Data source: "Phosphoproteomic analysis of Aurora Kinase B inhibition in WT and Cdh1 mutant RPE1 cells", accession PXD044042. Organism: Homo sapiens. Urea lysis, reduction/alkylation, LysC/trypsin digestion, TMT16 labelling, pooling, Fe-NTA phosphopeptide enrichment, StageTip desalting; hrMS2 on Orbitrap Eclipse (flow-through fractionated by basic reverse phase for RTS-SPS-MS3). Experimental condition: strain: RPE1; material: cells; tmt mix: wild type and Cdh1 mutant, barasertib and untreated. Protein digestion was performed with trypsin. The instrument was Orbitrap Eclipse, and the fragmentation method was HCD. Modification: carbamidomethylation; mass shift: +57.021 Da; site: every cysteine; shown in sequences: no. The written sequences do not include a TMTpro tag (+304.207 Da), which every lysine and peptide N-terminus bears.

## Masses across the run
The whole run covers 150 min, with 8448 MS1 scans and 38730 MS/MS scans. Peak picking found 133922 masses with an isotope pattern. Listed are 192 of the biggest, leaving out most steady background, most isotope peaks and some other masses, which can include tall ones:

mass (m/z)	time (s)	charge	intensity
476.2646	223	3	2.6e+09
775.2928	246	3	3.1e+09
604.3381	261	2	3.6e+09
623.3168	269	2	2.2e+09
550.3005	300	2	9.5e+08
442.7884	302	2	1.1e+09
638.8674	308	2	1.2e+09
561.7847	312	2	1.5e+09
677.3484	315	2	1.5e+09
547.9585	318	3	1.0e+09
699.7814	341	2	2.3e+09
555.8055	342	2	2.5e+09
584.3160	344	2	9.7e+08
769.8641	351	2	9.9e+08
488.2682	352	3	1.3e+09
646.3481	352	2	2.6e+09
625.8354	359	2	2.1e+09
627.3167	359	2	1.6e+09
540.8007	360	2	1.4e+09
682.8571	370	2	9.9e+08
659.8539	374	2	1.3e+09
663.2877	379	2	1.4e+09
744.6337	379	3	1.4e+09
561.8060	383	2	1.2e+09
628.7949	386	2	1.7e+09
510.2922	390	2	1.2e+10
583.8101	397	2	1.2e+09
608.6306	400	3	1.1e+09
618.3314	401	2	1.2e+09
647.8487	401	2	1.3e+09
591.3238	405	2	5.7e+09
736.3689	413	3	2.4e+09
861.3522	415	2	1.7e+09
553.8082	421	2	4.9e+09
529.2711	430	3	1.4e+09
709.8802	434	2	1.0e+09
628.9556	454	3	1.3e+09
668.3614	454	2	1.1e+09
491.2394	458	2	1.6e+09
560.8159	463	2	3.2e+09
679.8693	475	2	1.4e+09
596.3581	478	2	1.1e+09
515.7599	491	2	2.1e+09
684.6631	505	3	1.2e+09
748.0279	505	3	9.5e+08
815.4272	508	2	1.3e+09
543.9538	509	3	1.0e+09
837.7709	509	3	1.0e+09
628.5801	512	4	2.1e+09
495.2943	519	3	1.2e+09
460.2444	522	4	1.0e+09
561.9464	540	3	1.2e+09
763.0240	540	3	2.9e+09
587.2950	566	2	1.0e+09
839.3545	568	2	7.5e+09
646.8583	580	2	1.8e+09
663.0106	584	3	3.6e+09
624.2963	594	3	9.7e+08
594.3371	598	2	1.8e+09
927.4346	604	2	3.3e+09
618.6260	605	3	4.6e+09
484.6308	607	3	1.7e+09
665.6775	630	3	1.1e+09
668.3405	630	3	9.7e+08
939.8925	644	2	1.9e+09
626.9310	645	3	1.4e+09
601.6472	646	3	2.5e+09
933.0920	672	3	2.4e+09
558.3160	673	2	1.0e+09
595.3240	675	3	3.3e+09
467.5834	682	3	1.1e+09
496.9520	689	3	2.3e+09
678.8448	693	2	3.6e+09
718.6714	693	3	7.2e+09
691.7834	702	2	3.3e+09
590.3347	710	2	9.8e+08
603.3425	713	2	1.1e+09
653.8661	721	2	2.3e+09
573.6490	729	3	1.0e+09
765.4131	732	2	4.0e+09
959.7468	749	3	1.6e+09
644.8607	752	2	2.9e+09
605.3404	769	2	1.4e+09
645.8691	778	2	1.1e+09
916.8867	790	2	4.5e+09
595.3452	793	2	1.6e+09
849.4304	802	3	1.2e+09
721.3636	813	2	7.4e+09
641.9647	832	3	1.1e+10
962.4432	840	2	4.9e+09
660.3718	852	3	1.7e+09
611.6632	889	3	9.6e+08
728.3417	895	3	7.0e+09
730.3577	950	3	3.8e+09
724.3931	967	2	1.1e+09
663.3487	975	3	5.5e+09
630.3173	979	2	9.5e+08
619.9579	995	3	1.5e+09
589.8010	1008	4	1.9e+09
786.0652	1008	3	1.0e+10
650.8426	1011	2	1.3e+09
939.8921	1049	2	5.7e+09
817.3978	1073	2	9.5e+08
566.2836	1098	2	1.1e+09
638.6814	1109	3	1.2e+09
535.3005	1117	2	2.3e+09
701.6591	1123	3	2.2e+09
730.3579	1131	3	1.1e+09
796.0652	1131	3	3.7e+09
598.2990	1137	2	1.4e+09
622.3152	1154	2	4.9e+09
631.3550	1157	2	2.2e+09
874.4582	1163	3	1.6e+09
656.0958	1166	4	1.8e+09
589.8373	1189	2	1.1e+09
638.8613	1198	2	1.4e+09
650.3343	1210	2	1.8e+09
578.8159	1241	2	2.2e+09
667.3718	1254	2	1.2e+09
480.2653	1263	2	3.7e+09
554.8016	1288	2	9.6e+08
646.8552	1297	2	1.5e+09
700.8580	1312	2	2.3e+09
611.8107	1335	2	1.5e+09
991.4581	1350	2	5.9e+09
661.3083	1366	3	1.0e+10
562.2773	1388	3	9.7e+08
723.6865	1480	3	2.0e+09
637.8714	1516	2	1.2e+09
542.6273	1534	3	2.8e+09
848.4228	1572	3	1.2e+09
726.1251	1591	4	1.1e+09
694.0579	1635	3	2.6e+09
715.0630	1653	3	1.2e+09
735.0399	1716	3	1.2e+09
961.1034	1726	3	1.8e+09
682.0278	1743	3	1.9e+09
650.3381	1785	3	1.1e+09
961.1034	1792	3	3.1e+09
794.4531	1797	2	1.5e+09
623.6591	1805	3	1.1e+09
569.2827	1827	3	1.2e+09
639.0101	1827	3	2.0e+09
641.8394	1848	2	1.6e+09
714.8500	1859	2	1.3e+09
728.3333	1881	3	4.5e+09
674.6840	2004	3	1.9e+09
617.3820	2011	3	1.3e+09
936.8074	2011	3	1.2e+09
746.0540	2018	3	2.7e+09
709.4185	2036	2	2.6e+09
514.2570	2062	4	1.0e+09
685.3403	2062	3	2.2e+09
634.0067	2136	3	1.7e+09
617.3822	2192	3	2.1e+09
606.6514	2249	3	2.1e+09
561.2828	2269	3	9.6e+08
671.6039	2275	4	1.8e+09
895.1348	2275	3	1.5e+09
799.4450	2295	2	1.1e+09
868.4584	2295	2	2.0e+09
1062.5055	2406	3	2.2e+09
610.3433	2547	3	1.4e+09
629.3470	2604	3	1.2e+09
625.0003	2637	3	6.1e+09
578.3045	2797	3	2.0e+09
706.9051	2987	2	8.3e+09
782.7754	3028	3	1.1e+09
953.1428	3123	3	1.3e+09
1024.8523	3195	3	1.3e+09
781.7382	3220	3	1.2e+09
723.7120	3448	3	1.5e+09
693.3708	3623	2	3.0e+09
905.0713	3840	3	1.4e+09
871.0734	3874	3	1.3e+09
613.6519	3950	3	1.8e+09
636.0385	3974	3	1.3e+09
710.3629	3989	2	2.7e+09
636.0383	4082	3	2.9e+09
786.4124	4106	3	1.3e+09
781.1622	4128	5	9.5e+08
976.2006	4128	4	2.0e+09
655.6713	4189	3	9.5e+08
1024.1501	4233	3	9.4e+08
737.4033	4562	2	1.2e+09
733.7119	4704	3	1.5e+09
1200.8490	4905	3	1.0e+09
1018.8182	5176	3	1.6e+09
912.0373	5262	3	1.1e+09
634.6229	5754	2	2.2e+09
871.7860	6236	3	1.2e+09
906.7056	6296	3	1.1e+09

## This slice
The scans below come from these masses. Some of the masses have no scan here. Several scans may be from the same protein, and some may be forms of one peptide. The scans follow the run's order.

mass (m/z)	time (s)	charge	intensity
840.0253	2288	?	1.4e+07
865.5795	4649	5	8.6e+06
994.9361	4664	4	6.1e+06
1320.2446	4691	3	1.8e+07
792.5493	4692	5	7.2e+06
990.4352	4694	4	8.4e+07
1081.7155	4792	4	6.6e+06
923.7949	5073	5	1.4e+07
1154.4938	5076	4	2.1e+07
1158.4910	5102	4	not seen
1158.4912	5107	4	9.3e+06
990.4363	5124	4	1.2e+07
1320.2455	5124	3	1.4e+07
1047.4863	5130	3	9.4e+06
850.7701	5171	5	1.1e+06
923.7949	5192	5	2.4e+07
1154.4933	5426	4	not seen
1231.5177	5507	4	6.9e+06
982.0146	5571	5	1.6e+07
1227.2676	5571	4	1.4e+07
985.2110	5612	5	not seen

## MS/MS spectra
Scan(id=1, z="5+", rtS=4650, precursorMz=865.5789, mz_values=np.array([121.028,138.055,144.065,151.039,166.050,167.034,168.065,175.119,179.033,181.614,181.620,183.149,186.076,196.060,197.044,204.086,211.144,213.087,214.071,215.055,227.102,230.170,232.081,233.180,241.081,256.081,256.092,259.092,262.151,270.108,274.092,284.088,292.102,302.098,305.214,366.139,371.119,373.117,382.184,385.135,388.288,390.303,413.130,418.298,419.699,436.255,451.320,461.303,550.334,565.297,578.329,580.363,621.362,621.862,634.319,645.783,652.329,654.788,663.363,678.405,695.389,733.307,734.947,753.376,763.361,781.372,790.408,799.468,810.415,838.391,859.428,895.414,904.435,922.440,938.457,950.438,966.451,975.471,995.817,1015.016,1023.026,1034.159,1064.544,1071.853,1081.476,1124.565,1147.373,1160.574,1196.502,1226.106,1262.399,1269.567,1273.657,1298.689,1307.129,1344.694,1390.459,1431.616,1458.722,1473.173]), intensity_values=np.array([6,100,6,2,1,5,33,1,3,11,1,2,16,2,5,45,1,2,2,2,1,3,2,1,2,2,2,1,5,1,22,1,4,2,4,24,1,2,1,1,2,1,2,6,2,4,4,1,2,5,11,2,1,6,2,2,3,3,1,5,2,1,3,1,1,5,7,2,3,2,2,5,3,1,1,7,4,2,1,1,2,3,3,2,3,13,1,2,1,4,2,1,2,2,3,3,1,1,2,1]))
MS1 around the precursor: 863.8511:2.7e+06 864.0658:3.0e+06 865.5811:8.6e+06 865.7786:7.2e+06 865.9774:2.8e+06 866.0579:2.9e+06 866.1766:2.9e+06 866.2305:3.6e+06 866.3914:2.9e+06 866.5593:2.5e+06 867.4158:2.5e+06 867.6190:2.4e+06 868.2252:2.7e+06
Ion assignments: 138.055 -> oxonium HexNAc fragment; 204.086 -> oxonium HexNAc; 168.065 -> oxonium HexNAc-2H2O; 366.139 -> oxonium HexHexNAc; 274.092 -> oxonium NeuAc-H2O; 186.076 -> oxonium HexNAc-H2O; 1124.565 -> Y1 2+; 578.329 -> b2; 790.408 -> b4; 950.438 -> b5; 418.298 -> b1; 144.065 -> oxonium HexNAc fragment; 262.151 -> y2; 1226.106 -> Y2 2+; 292.102 -> oxonium NeuAc; 305.214 -> tag ion; 1307.129 -> Y3 2+; 1344.694 -> b9; 1273.657 -> b8; 213.087 -> int(PD); 1160.574 -> b7; 183.149 -> int(PL-CO); 373.117 -> int(CPD); 1023.026 -> Y0 2+; 550.334 -> a2; 390.303 -> a1; 922.440 -> a5; 175.119 -> y1; 211.144 -> int(PL)
Likeliest peptide: LCPDCPLLAPLN[Glycan:HexNAc5Hex6NeuAc1]DSR (90%)

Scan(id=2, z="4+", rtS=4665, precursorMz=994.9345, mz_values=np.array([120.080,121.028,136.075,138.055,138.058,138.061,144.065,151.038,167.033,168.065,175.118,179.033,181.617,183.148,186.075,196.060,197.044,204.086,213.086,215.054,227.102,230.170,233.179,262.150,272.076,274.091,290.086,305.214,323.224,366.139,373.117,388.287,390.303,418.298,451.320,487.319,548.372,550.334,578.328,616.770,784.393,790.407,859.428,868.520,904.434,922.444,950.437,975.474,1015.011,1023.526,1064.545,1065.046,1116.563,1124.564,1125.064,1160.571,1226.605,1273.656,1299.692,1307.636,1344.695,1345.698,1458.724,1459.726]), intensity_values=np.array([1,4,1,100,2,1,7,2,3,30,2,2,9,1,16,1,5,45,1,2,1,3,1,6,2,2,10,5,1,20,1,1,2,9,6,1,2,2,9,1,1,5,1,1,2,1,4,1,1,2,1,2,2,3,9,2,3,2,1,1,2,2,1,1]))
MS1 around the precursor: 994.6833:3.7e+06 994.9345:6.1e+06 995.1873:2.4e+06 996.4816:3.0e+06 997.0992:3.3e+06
Ion assignments: nothing assigned
Likeliest peptide: unknown

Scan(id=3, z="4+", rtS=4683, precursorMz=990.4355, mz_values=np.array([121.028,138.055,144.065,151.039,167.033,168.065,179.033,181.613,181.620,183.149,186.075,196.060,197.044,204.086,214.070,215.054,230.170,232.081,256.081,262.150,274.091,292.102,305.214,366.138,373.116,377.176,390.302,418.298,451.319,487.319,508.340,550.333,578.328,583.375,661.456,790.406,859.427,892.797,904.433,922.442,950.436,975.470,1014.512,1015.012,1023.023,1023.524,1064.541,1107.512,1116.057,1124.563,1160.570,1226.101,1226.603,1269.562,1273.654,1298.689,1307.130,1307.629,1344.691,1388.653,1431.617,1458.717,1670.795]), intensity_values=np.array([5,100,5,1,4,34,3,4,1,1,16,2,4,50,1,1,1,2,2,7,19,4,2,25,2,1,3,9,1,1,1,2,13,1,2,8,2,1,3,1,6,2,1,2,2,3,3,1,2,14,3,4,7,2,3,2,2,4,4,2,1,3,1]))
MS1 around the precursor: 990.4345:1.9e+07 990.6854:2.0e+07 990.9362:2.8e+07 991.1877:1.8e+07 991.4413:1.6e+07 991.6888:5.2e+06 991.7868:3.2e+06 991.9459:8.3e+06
Ion assignments: 138.055 -> oxonium HexNAc fragment; 204.086 -> oxonium HexNAc; 168.065 -> oxonium HexNAc-2H2O; 366.138 -> oxonium HexHexNAc; 274.091 -> oxonium NeuAc-H2O; 186.075 -> oxonium HexNAc-H2O; 1124.563 -> Y1 2+; 578.328 -> b2; 418.298 -> b1; 790.406 -> b4; 262.150 -> y2; 1226.603 -> Y2 2+ M+1; 950.436 -> b5; 144.065 -> oxonium HexNAc fragment; 292.102 -> oxonium NeuAc; 1307.629 -> Y3 2+ M+1; 1344.691 -> b9; 1226.101 -> Y2 2+; 1023.524 -> Y0 2+ M+1; 1160.570 -> b7; 390.302 -> a1; 1273.654 -> b8; 1307.130 -> Y3 2+; 305.214 -> tag ion; 1023.023 -> Y0 2+; 550.333 -> a2; 373.116 -> int(CPD); 922.442 -> a5; 377.176 -> y3
Likeliest peptide: LCPDCPLLAPLN[Glycan:HexNAc4Hex5NeuAc1]DSR (90%)

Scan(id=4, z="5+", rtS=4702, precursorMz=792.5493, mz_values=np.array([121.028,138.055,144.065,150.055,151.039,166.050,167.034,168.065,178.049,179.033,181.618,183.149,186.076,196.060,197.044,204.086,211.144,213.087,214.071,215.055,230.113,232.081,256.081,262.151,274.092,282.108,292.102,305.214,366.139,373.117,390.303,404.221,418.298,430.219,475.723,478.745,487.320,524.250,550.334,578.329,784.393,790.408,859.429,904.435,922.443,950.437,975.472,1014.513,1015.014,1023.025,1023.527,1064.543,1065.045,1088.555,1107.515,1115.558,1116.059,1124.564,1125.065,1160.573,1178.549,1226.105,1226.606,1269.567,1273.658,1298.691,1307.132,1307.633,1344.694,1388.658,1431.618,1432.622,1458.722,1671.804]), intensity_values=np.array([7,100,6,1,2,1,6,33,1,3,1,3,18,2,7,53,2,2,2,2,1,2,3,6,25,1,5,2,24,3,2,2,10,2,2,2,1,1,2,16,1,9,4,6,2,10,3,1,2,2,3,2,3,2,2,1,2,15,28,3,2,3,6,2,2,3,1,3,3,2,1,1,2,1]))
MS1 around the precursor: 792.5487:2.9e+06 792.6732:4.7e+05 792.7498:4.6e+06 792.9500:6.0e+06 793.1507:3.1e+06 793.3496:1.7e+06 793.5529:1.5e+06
Ion assignments: 138.055 -> oxonium HexNAc fragment; 204.086 -> oxonium HexNAc; 168.065 -> oxonium HexNAc-2H2O; 1125.065 -> Y1 2+ M+1; 274.092 -> oxonium NeuAc-H2O; 366.139 -> oxonium HexHexNAc; 186.076 -> oxonium HexNAc-H2O; 578.329 -> b2; 1124.564 -> Y1 2+; 950.437 -> b5; 418.298 -> b1; 790.408 -> b4; 262.151 -> y2; 1226.606 -> Y2 2+ M+1; 144.065 -> oxonium HexNAc fragment; 292.102 -> oxonium NeuAc; 1344.694 -> b9; 1307.633 -> Y3 2+ M+1; 1160.573 -> b7; 1023.527 -> Y0 2+ M+1; 183.149 -> int(PL-CO); 373.117 -> int(CPD); 1226.105 -> Y2 2+; 1273.658 -> b8; 213.087 -> int(PD); 922.443 -> a5; 1023.025 -> Y0 2+; 550.334 -> a2; 390.303 -> a1; 305.214 -> tag ion; 211.144 -> int(PL); 1307.132 -> Y3 2+
Likeliest peptide: LCPDCPLLAPLN[Glycan:HexNAc4Hex5NeuAc1]DSR (90%)

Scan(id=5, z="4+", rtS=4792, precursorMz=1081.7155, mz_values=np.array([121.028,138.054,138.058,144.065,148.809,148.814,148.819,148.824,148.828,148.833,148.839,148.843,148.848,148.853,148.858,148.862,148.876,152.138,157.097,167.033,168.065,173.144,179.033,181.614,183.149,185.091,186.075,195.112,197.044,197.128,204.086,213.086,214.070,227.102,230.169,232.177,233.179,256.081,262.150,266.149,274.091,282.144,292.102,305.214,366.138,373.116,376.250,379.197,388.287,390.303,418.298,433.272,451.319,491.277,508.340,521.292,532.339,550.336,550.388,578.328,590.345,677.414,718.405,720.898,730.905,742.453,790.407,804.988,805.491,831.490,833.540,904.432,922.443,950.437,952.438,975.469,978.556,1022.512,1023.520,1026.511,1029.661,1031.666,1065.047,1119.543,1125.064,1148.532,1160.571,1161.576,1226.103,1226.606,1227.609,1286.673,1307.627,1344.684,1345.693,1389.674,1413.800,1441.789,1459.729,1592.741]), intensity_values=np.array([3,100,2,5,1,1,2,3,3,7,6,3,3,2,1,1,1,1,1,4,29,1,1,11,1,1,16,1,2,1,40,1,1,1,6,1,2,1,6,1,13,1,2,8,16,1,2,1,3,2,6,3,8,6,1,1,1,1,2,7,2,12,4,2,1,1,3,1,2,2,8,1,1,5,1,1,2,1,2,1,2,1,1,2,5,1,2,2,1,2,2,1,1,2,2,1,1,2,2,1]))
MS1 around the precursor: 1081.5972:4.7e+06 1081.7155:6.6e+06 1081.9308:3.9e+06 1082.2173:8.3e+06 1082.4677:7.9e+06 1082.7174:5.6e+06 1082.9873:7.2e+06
Ion assignments: nothing assigned
Likeliest peptide: unassigned

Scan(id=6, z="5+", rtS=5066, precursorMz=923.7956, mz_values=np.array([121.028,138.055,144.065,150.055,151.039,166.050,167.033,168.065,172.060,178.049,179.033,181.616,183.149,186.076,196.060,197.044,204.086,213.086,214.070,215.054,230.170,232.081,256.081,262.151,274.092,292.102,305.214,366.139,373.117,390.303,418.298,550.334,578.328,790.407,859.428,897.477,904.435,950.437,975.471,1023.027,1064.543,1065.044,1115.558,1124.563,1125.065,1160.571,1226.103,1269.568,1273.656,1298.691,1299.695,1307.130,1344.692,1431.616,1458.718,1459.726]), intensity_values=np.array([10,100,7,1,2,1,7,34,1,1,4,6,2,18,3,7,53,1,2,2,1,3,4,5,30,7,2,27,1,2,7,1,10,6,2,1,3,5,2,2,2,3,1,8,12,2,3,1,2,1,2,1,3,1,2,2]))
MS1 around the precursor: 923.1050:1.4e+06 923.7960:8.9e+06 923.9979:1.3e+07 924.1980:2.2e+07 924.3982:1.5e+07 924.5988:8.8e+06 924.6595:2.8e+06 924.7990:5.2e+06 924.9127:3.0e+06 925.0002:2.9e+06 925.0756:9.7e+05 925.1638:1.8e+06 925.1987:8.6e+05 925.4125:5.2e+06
Ion assignments: 138.055 -> oxonium HexNAc fragment; 204.086 -> oxonium HexNAc; 168.065 -> oxonium HexNAc-2H2O; 274.092 -> oxonium NeuAc-H2O; 366.139 -> oxonium HexHexNAc; 186.076 -> oxonium HexNAc-H2O; 1125.065 -> Y1 2+ M+1; 578.328 -> b2; 1124.563 -> Y1 2+; 418.298 -> b1; 144.065 -> oxonium HexNAc fragment; 292.102 -> oxonium NeuAc; 790.407 -> b4; 950.437 -> b5; 262.151 -> y2; 1226.103 -> Y2 2+; 1344.692 -> b9; 390.303 -> a1; 1273.656 -> b8; 1160.571 -> b7; 1023.027 -> Y0 2+; 305.214 -> tag ion; 373.117 -> int(CPD); 1307.130 -> Y3 2+; 550.334 -> a2; 213.086 -> int(PD)
Likeliest peptide: LCPDCPLLAPLN[Glycan:HexNAc5Hex6NeuAc2]DSR (90%)

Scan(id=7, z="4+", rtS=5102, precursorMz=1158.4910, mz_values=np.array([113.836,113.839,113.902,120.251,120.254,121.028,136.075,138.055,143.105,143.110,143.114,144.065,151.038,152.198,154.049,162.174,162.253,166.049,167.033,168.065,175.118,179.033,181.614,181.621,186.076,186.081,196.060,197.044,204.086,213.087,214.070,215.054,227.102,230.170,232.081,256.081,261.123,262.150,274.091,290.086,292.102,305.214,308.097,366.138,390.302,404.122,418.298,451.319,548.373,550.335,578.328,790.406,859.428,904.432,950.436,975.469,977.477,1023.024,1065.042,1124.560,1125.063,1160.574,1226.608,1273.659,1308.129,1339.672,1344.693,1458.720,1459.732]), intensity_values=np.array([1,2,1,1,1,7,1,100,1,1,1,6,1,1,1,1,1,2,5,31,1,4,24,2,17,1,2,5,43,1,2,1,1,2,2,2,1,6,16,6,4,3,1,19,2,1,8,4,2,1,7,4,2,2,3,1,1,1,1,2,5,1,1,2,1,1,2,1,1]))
Ion assignments: 138.055 -> oxonium HexNAc fragment; 204.086 -> oxonium HexNAc; 168.065 -> oxonium HexNAc-2H2O; 366.138 -> oxonium HexHexNAc; 186.076 -> oxonium HexNAc-H2O; 274.091 -> oxonium NeuAc-H2O; 418.298 -> b1; 578.328 -> b2; 290.086 -> oxonium NeuGc-H2O; 144.065 -> oxonium HexNAc fragment; 262.150 -> y2; 1125.063 -> Y1 2+ M+1; 790.406 -> b4; 292.102 -> oxonium NeuAc; 950.436 -> b5; 305.214 -> tag ion; 390.302 -> a1; 1124.560 -> Y1 2+; 1273.659 -> b8; 1344.693 -> b9; 308.097 -> oxonium NeuGc; 213.087 -> int(PD); 1023.024 -> Y0 2+; 1160.574 -> b7; 175.118 -> y1; 550.335 -> a2
Likeliest peptide: LCPDCPLLAPLN[Glycan:HexNAc5Hex6NeuAc1NeuGc1]DSR (90%)

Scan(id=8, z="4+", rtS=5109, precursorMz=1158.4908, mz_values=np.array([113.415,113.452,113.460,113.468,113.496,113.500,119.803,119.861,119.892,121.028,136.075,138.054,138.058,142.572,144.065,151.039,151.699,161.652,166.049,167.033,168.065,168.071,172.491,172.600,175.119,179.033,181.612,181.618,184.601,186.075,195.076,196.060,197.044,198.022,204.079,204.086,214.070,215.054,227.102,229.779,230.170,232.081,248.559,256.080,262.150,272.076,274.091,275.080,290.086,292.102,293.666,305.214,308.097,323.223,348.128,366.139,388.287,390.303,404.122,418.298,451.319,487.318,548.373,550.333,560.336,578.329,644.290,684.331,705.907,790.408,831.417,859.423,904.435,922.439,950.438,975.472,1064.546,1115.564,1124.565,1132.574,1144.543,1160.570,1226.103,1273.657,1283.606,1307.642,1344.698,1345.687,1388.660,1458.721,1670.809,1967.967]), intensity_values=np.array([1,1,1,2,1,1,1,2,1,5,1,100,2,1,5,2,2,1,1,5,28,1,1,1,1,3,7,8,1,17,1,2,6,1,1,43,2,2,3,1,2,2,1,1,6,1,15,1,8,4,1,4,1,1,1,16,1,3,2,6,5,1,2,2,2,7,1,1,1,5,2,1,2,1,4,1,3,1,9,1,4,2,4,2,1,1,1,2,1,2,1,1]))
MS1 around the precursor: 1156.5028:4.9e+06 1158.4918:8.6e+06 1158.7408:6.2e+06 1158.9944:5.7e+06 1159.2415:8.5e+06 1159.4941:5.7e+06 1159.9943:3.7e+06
Ion assignments: 138.054 -> oxonium HexNAc fragment; 204.086 -> oxonium HexNAc; 168.065 -> oxonium HexNAc-2H2O; 186.075 -> oxonium HexNAc-H2O; 366.139 -> oxonium HexHexNAc; 274.091 -> oxonium NeuAc-H2O; 1124.565 -> Y1 2+; 290.086 -> oxonium NeuGc-H2O; 578.329 -> b2; 418.298 -> b1; 262.150 -> y2; 790.408 -> b4; 144.065 -> oxonium HexNAc fragment; 305.214 -> tag ion; 950.438 -> b5; 292.102 -> oxonium NeuAc; 1226.103 -> Y2 2+; 390.303 -> a1; 1160.570 -> b7; 1273.657 -> b8; 550.333 -> a2; 1132.574 -> a7; 922.439 -> a5; 175.119 -> y1; 308.097 -> oxonium NeuGc; 1344.698 -> b9; 684.331 -> y6-NH3
Likeliest peptide: LCPDCPLLAPLN[Glycan:HexNAc5Hex6NeuAc1NeuGc1]DSR (90%)

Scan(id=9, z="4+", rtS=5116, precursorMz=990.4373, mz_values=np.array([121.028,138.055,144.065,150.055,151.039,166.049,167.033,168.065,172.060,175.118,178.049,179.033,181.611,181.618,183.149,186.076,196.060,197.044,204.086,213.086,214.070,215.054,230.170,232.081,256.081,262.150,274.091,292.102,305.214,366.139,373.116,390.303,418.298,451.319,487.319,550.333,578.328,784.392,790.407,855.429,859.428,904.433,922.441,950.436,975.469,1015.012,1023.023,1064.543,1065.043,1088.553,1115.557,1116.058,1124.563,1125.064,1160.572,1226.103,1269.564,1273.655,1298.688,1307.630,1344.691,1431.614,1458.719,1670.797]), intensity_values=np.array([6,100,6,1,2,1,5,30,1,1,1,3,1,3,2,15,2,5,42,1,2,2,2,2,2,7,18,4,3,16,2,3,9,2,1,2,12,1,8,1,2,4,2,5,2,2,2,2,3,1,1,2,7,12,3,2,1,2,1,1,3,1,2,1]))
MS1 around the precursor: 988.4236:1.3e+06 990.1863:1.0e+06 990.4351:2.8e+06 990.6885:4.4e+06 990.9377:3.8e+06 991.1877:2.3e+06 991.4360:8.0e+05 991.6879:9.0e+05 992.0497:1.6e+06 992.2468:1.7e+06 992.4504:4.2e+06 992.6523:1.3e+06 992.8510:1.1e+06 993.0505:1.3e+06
Ion assignments: 138.055 -> oxonium HexNAc fragment; 204.086 -> oxonium HexNAc; 168.065 -> oxonium HexNAc-2H2O; 274.091 -> oxonium NeuAc-H2O; 366.139 -> oxonium HexHexNAc; 186.076 -> oxonium HexNAc-H2O; 1125.064 -> Y1 2+ M+1; 578.328 -> b2; 418.298 -> b1; 790.407 -> b4; 262.150 -> y2; 1124.563 -> Y1 2+; 144.065 -> oxonium HexNAc fragment; 950.436 -> b5; 292.102 -> oxonium NeuAc; 390.303 -> a1; 305.214 -> tag ion; 1344.691 -> b9; 1160.572 -> b7; 1226.103 -> Y2 2+; 550.333 -> a2; 1273.655 -> b8; 922.441 -> a5; 373.116 -> int(CPD); 1023.023 -> Y0 2+; 175.118 -> y1; 213.086 -> int(PD)
Likeliest peptide: LCPDCPLLAPLN[Glycan:HexNAc4Hex5NeuAc1]DSR (90%)

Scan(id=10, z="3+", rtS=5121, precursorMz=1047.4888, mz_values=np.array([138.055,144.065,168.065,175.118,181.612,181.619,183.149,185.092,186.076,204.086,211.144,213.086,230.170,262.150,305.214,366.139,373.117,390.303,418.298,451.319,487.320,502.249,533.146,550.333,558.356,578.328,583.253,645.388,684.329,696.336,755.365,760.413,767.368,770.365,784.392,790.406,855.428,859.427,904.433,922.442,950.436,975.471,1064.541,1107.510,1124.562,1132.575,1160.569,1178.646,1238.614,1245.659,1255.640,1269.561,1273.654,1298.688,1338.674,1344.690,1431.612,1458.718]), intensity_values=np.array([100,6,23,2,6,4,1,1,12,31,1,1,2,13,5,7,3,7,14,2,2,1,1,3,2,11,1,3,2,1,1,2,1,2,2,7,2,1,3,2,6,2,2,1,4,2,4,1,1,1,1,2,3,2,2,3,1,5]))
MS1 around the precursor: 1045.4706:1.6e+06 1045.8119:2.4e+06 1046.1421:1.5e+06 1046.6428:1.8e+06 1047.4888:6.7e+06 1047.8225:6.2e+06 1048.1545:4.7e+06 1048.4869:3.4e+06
Ion assignments: nothing assigned
Likeliest peptide: no reliable match

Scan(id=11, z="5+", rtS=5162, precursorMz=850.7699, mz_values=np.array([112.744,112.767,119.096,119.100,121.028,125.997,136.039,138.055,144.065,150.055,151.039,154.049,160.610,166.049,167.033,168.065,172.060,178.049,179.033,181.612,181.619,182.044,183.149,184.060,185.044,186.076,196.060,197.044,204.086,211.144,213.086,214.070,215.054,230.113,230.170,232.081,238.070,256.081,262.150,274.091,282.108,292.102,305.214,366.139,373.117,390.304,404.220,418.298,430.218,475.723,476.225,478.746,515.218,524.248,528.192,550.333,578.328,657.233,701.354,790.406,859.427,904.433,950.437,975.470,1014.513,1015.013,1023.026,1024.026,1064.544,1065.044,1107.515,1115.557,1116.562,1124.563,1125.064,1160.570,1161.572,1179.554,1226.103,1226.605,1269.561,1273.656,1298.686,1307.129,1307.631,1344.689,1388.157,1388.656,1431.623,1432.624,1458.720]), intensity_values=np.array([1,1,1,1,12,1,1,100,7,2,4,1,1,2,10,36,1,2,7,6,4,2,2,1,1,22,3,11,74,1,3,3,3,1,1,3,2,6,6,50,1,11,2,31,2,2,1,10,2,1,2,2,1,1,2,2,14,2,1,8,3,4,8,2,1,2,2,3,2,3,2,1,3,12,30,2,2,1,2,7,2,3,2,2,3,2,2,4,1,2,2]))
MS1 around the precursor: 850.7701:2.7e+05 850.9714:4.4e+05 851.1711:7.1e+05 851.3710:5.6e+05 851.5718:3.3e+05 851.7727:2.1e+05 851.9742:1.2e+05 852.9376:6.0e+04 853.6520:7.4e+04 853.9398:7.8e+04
Ion assignments: 138.055 -> oxonium HexNAc fragment; 204.086 -> oxonium HexNAc; 274.091 -> oxonium NeuAc-H2O; 168.065 -> oxonium HexNAc-2H2O; 366.139 -> oxonium HexHexNAc; 1125.064 -> Y1 2+ M+1; 186.076 -> oxonium HexNAc-H2O; 578.328 -> b2; 1124.563 -> Y1 2+; 292.102 -> oxonium NeuAc; 418.298 -> b1; 950.437 -> b5; 790.406 -> b4; 144.065 -> oxonium HexNAc fragment; 262.150 -> y2; 1388.656 -> Y4 2+ M+1; 1273.656 -> b8; 1307.631 -> Y3 2+ M+1; 213.086 -> int(PD); 183.149 -> int(PL-CO); 1226.103 -> Y2 2+; 1344.689 -> b9; 1023.026 -> Y0 2+; 1161.572 -> b7 M+1; 305.214 -> tag ion; 373.117 -> int(CPD); 1160.570 -> b7; 390.304 -> a1; 1307.129 -> Y3 2+; 657.233 -> oxonium HexHexNAcNeuAc; 1388.157 -> Y4 2+; 550.333 -> a2; 528.192 -> oxonium Hex2HexNAc; 211.144 -> int(PL); 701.354 -> y6
Likeliest peptide: LCPDCPLLAPLN[Glycan:HexNAc4Hex5NeuAc2]DSR (90%)

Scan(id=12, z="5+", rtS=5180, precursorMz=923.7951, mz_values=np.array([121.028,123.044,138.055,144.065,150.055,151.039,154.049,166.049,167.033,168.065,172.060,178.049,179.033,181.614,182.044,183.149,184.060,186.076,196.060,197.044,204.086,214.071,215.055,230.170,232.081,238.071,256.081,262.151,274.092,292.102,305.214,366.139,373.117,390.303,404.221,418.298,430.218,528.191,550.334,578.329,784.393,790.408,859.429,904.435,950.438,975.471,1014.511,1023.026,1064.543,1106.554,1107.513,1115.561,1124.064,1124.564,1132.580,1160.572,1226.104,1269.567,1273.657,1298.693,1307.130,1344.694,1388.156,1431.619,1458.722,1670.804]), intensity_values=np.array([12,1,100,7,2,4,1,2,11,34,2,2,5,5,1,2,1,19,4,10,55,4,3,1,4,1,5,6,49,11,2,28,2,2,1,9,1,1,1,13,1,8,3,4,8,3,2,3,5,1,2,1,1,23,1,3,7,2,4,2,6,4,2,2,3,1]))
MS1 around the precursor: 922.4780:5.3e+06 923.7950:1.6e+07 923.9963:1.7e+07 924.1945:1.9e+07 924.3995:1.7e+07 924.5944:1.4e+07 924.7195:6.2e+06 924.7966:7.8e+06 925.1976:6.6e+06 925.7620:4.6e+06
Ion assignments: 138.055 -> oxonium HexNAc fragment; 204.086 -> oxonium HexNAc; 274.092 -> oxonium NeuAc-H2O; 168.065 -> oxonium HexNAc-2H2O; 366.139 -> oxonium HexHexNAc; 1124.564 -> Y1 2+; 186.076 -> oxonium HexNAc-H2O; 578.329 -> b2; 292.102 -> oxonium NeuAc; 418.298 -> b1; 950.438 -> b5; 790.408 -> b4; 1226.104 -> Y2 2+; 144.065 -> oxonium HexNAc fragment; 1307.130 -> Y3 2+; 262.151 -> y2; 1344.694 -> b9; 1273.657 -> b8; 1160.572 -> b7; 1023.026 -> Y0 2+; 1388.156 -> Y4 2+; 390.303 -> a1; 373.117 -> int(CPD); 305.214 -> tag ion; 550.334 -> a2; 1132.580 -> a7; 528.191 -> oxonium Hex2HexNAc
Likeliest peptide: LCPDCPLLAPLN[Glycan:HexNAc5Hex6NeuAc2]DSR (90%)

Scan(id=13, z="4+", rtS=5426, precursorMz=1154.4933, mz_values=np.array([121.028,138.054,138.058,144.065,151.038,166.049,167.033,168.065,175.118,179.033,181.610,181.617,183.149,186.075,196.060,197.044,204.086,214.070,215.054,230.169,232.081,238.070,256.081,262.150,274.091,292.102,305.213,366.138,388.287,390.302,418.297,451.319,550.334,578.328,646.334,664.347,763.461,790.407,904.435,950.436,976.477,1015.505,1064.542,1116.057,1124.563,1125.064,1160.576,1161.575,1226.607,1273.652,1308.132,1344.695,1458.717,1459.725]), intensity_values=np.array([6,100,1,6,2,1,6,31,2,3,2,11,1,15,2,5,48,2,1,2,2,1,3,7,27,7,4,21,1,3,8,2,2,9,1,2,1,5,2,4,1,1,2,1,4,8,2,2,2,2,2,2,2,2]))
Ion assignments: nothing assigned
Likeliest peptide: not identified

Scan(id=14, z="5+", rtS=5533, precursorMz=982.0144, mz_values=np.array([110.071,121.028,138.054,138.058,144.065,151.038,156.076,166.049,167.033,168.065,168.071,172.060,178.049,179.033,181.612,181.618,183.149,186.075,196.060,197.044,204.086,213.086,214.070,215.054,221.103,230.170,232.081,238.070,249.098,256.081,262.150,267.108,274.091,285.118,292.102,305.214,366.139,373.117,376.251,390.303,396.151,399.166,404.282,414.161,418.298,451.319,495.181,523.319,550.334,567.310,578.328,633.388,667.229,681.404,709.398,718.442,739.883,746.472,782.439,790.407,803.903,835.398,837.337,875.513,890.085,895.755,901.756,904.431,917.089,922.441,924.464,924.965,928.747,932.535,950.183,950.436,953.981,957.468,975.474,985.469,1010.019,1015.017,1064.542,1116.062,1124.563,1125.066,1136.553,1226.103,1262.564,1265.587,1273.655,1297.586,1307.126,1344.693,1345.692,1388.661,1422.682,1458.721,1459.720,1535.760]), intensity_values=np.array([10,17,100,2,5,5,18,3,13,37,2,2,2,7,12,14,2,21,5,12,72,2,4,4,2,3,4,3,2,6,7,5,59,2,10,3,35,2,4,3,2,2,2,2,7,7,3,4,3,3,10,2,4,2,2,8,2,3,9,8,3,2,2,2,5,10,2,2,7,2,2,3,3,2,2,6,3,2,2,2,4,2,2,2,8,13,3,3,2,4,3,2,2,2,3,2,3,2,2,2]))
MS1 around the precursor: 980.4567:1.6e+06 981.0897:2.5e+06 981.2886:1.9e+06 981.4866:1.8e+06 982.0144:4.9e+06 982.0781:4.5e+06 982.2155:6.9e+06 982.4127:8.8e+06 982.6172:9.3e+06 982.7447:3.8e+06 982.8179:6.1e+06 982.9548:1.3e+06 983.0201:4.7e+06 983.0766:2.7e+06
Ion assignments: 138.054 -> oxonium HexNAc fragment; 204.086 -> oxonium HexNAc; 274.091 -> oxonium NeuAc-H2O; 168.065 -> oxonium HexNAc-2H2O; 366.139 -> oxonium HexHexNAc; 186.075 -> oxonium HexNAc-H2O; 1125.066 -> Y1 2+ M+1; 292.102 -> oxonium NeuAc; 578.328 -> b2; 1124.563 -> Y1 2+; 790.407 -> b4; 262.150 -> y2; 418.298 -> b1; 950.436 -> b5; 144.065 -> oxonium HexNAc fragment; 1273.655 -> b8; 1226.103 -> Y2 2+; 305.214 -> tag ion; 1345.692 -> b9 M+1; 390.303 -> a1; 550.334 -> a2; 1344.693 -> b9; 1307.126 -> Y3 2+; 373.117 -> int(CPD); 213.086 -> int(PD); 922.441 -> a5
Likeliest peptide: LCPDCPLLAPLN[Glycan:HexNAc5Hex6NeuAc3]DSR (90%)

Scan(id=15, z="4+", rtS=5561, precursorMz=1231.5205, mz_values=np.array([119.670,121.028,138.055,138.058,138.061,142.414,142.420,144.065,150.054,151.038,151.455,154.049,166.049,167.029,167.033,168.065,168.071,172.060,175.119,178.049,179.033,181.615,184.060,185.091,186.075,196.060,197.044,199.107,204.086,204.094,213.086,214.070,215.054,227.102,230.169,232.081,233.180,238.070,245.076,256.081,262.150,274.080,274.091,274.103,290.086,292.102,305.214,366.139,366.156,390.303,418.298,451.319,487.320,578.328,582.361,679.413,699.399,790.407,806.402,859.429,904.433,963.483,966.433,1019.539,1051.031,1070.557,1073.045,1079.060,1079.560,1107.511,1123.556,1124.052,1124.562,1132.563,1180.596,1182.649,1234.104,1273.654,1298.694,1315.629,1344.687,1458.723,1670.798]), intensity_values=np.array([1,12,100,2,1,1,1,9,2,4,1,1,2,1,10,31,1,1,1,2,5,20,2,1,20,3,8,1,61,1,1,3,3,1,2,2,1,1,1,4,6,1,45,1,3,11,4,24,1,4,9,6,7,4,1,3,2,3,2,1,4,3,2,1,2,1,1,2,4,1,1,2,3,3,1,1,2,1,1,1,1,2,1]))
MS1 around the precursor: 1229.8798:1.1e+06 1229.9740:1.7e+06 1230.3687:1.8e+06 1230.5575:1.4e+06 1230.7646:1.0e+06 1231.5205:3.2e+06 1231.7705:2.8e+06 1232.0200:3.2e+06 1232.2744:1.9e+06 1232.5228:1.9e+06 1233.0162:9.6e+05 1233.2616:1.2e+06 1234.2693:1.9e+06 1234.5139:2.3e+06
Ion assignments: nothing assigned
Likeliest peptide: none found

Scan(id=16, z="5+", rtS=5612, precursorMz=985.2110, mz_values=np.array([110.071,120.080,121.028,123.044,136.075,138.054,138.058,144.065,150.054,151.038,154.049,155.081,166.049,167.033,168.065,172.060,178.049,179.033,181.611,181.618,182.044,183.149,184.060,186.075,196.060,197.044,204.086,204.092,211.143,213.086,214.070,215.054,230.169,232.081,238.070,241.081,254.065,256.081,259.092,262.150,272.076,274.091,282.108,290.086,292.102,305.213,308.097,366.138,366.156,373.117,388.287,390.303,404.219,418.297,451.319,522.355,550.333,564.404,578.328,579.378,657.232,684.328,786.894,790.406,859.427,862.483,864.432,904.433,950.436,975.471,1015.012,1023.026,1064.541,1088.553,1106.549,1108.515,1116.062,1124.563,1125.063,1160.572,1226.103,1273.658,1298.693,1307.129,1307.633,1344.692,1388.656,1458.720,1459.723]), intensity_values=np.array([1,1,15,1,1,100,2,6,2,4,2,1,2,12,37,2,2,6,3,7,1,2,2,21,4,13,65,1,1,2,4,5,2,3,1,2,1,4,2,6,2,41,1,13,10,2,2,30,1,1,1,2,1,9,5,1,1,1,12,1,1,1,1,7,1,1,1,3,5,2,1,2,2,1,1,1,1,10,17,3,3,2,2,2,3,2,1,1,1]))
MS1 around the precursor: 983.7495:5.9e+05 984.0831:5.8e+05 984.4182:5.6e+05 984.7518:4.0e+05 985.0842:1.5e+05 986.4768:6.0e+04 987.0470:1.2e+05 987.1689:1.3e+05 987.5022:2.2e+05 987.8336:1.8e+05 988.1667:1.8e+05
Ion assignments: 138.054 -> oxonium HexNAc fragment; 204.086 -> oxonium HexNAc; 274.091 -> oxonium NeuAc-H2O; 168.065 -> oxonium HexNAc-2H2O; 366.138 -> oxonium HexHexNAc; 186.075 -> oxonium HexNAc-H2O; 1125.063 -> Y1 2+ M+1; 290.086 -> oxonium NeuGc-H2O; 578.328 -> b2; 1124.563 -> Y1 2+; 292.102 -> oxonium NeuAc; 418.297 -> b1; 790.406 -> b4; 144.065 -> oxonium HexNAc fragment; 262.150 -> y2; 950.436 -> b5; 1226.103 -> Y2 2+; 1307.633 -> Y3 2+ M+1; 1160.572 -> b7; 305.213 -> tag ion; 1344.692 -> b9; 183.149 -> int(PL-CO); 1273.658 -> b8; 390.303 -> a1; 213.086 -> int(PD); 308.097 -> oxonium NeuGc; 1023.026 -> Y0 2+; 1307.129 -> Y3 2+; 550.333 -> a2; 684.328 -> y6-NH3; 211.143 -> int(PL); 373.117 -> int(CPD); 657.232 -> oxonium HexHexNAcNeuAc
Likeliest peptide: LCPDCPLLAPLN[Glycan:HexNAc5Hex6NeuAc2NeuGc1]DSR (90%)

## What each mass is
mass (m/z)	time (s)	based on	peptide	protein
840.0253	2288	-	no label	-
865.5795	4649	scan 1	LCPDCPLLAPLN[Glycan:HexNAc5Hex6NeuAc1]DSR	AHSG of Bos taurus, a contaminant
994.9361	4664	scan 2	no label	-
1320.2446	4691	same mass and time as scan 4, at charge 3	LCPDCPLLAPLN[Glycan:HexNAc4Hex5NeuAc1]DSR	AHSG of Bos taurus, a contaminant
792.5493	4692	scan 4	LCPDCPLLAPLN[Glycan:HexNAc4Hex5NeuAc1]DSR	AHSG of Bos taurus, a contaminant
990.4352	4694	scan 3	LCPDCPLLAPLN[Glycan:HexNAc4Hex5NeuAc1]DSR	AHSG of Bos taurus, a contaminant
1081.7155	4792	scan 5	no label	-
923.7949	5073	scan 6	LCPDCPLLAPLN[Glycan:HexNAc5Hex6NeuAc2]DSR	AHSG of Bos taurus, a contaminant
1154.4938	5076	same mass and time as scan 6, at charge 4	LCPDCPLLAPLN[Glycan:HexNAc5Hex6NeuAc2]DSR	AHSG of Bos taurus, a contaminant
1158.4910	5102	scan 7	LCPDCPLLAPLN[Glycan:HexNAc5Hex6NeuAc1NeuGc1]DSR	AHSG of Bos taurus, a contaminant
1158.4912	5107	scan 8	LCPDCPLLAPLN[Glycan:HexNAc5Hex6NeuAc1NeuGc1]DSR	AHSG of Bos taurus, a contaminant
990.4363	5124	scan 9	LCPDCPLLAPLN[Glycan:HexNAc4Hex5NeuAc1]DSR	AHSG of Bos taurus, a contaminant
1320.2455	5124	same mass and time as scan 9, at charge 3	LCPDCPLLAPLN[Glycan:HexNAc4Hex5NeuAc1]DSR	AHSG of Bos taurus, a contaminant
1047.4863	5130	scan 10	no label	-
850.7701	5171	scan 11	LCPDCPLLAPLN[Glycan:HexNAc4Hex5NeuAc2]DSR	AHSG of Bos taurus, a contaminant
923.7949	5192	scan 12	LCPDCPLLAPLN[Glycan:HexNAc5Hex6NeuAc2]DSR	AHSG of Bos taurus, a contaminant
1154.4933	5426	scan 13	no label	-
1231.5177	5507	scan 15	no label	-
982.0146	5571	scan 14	LCPDCPLLAPLN[Glycan:HexNAc5Hex6NeuAc3]DSR	AHSG of Bos taurus, a contaminant
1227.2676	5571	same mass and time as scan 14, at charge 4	LCPDCPLLAPLN[Glycan:HexNAc5Hex6NeuAc3]DSR	AHSG of Bos taurus, a contaminant
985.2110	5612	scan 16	LCPDCPLLAPLN[Glycan:HexNAc5Hex6NeuAc2NeuGc1]DSR	AHSG of Bos taurus, a contaminant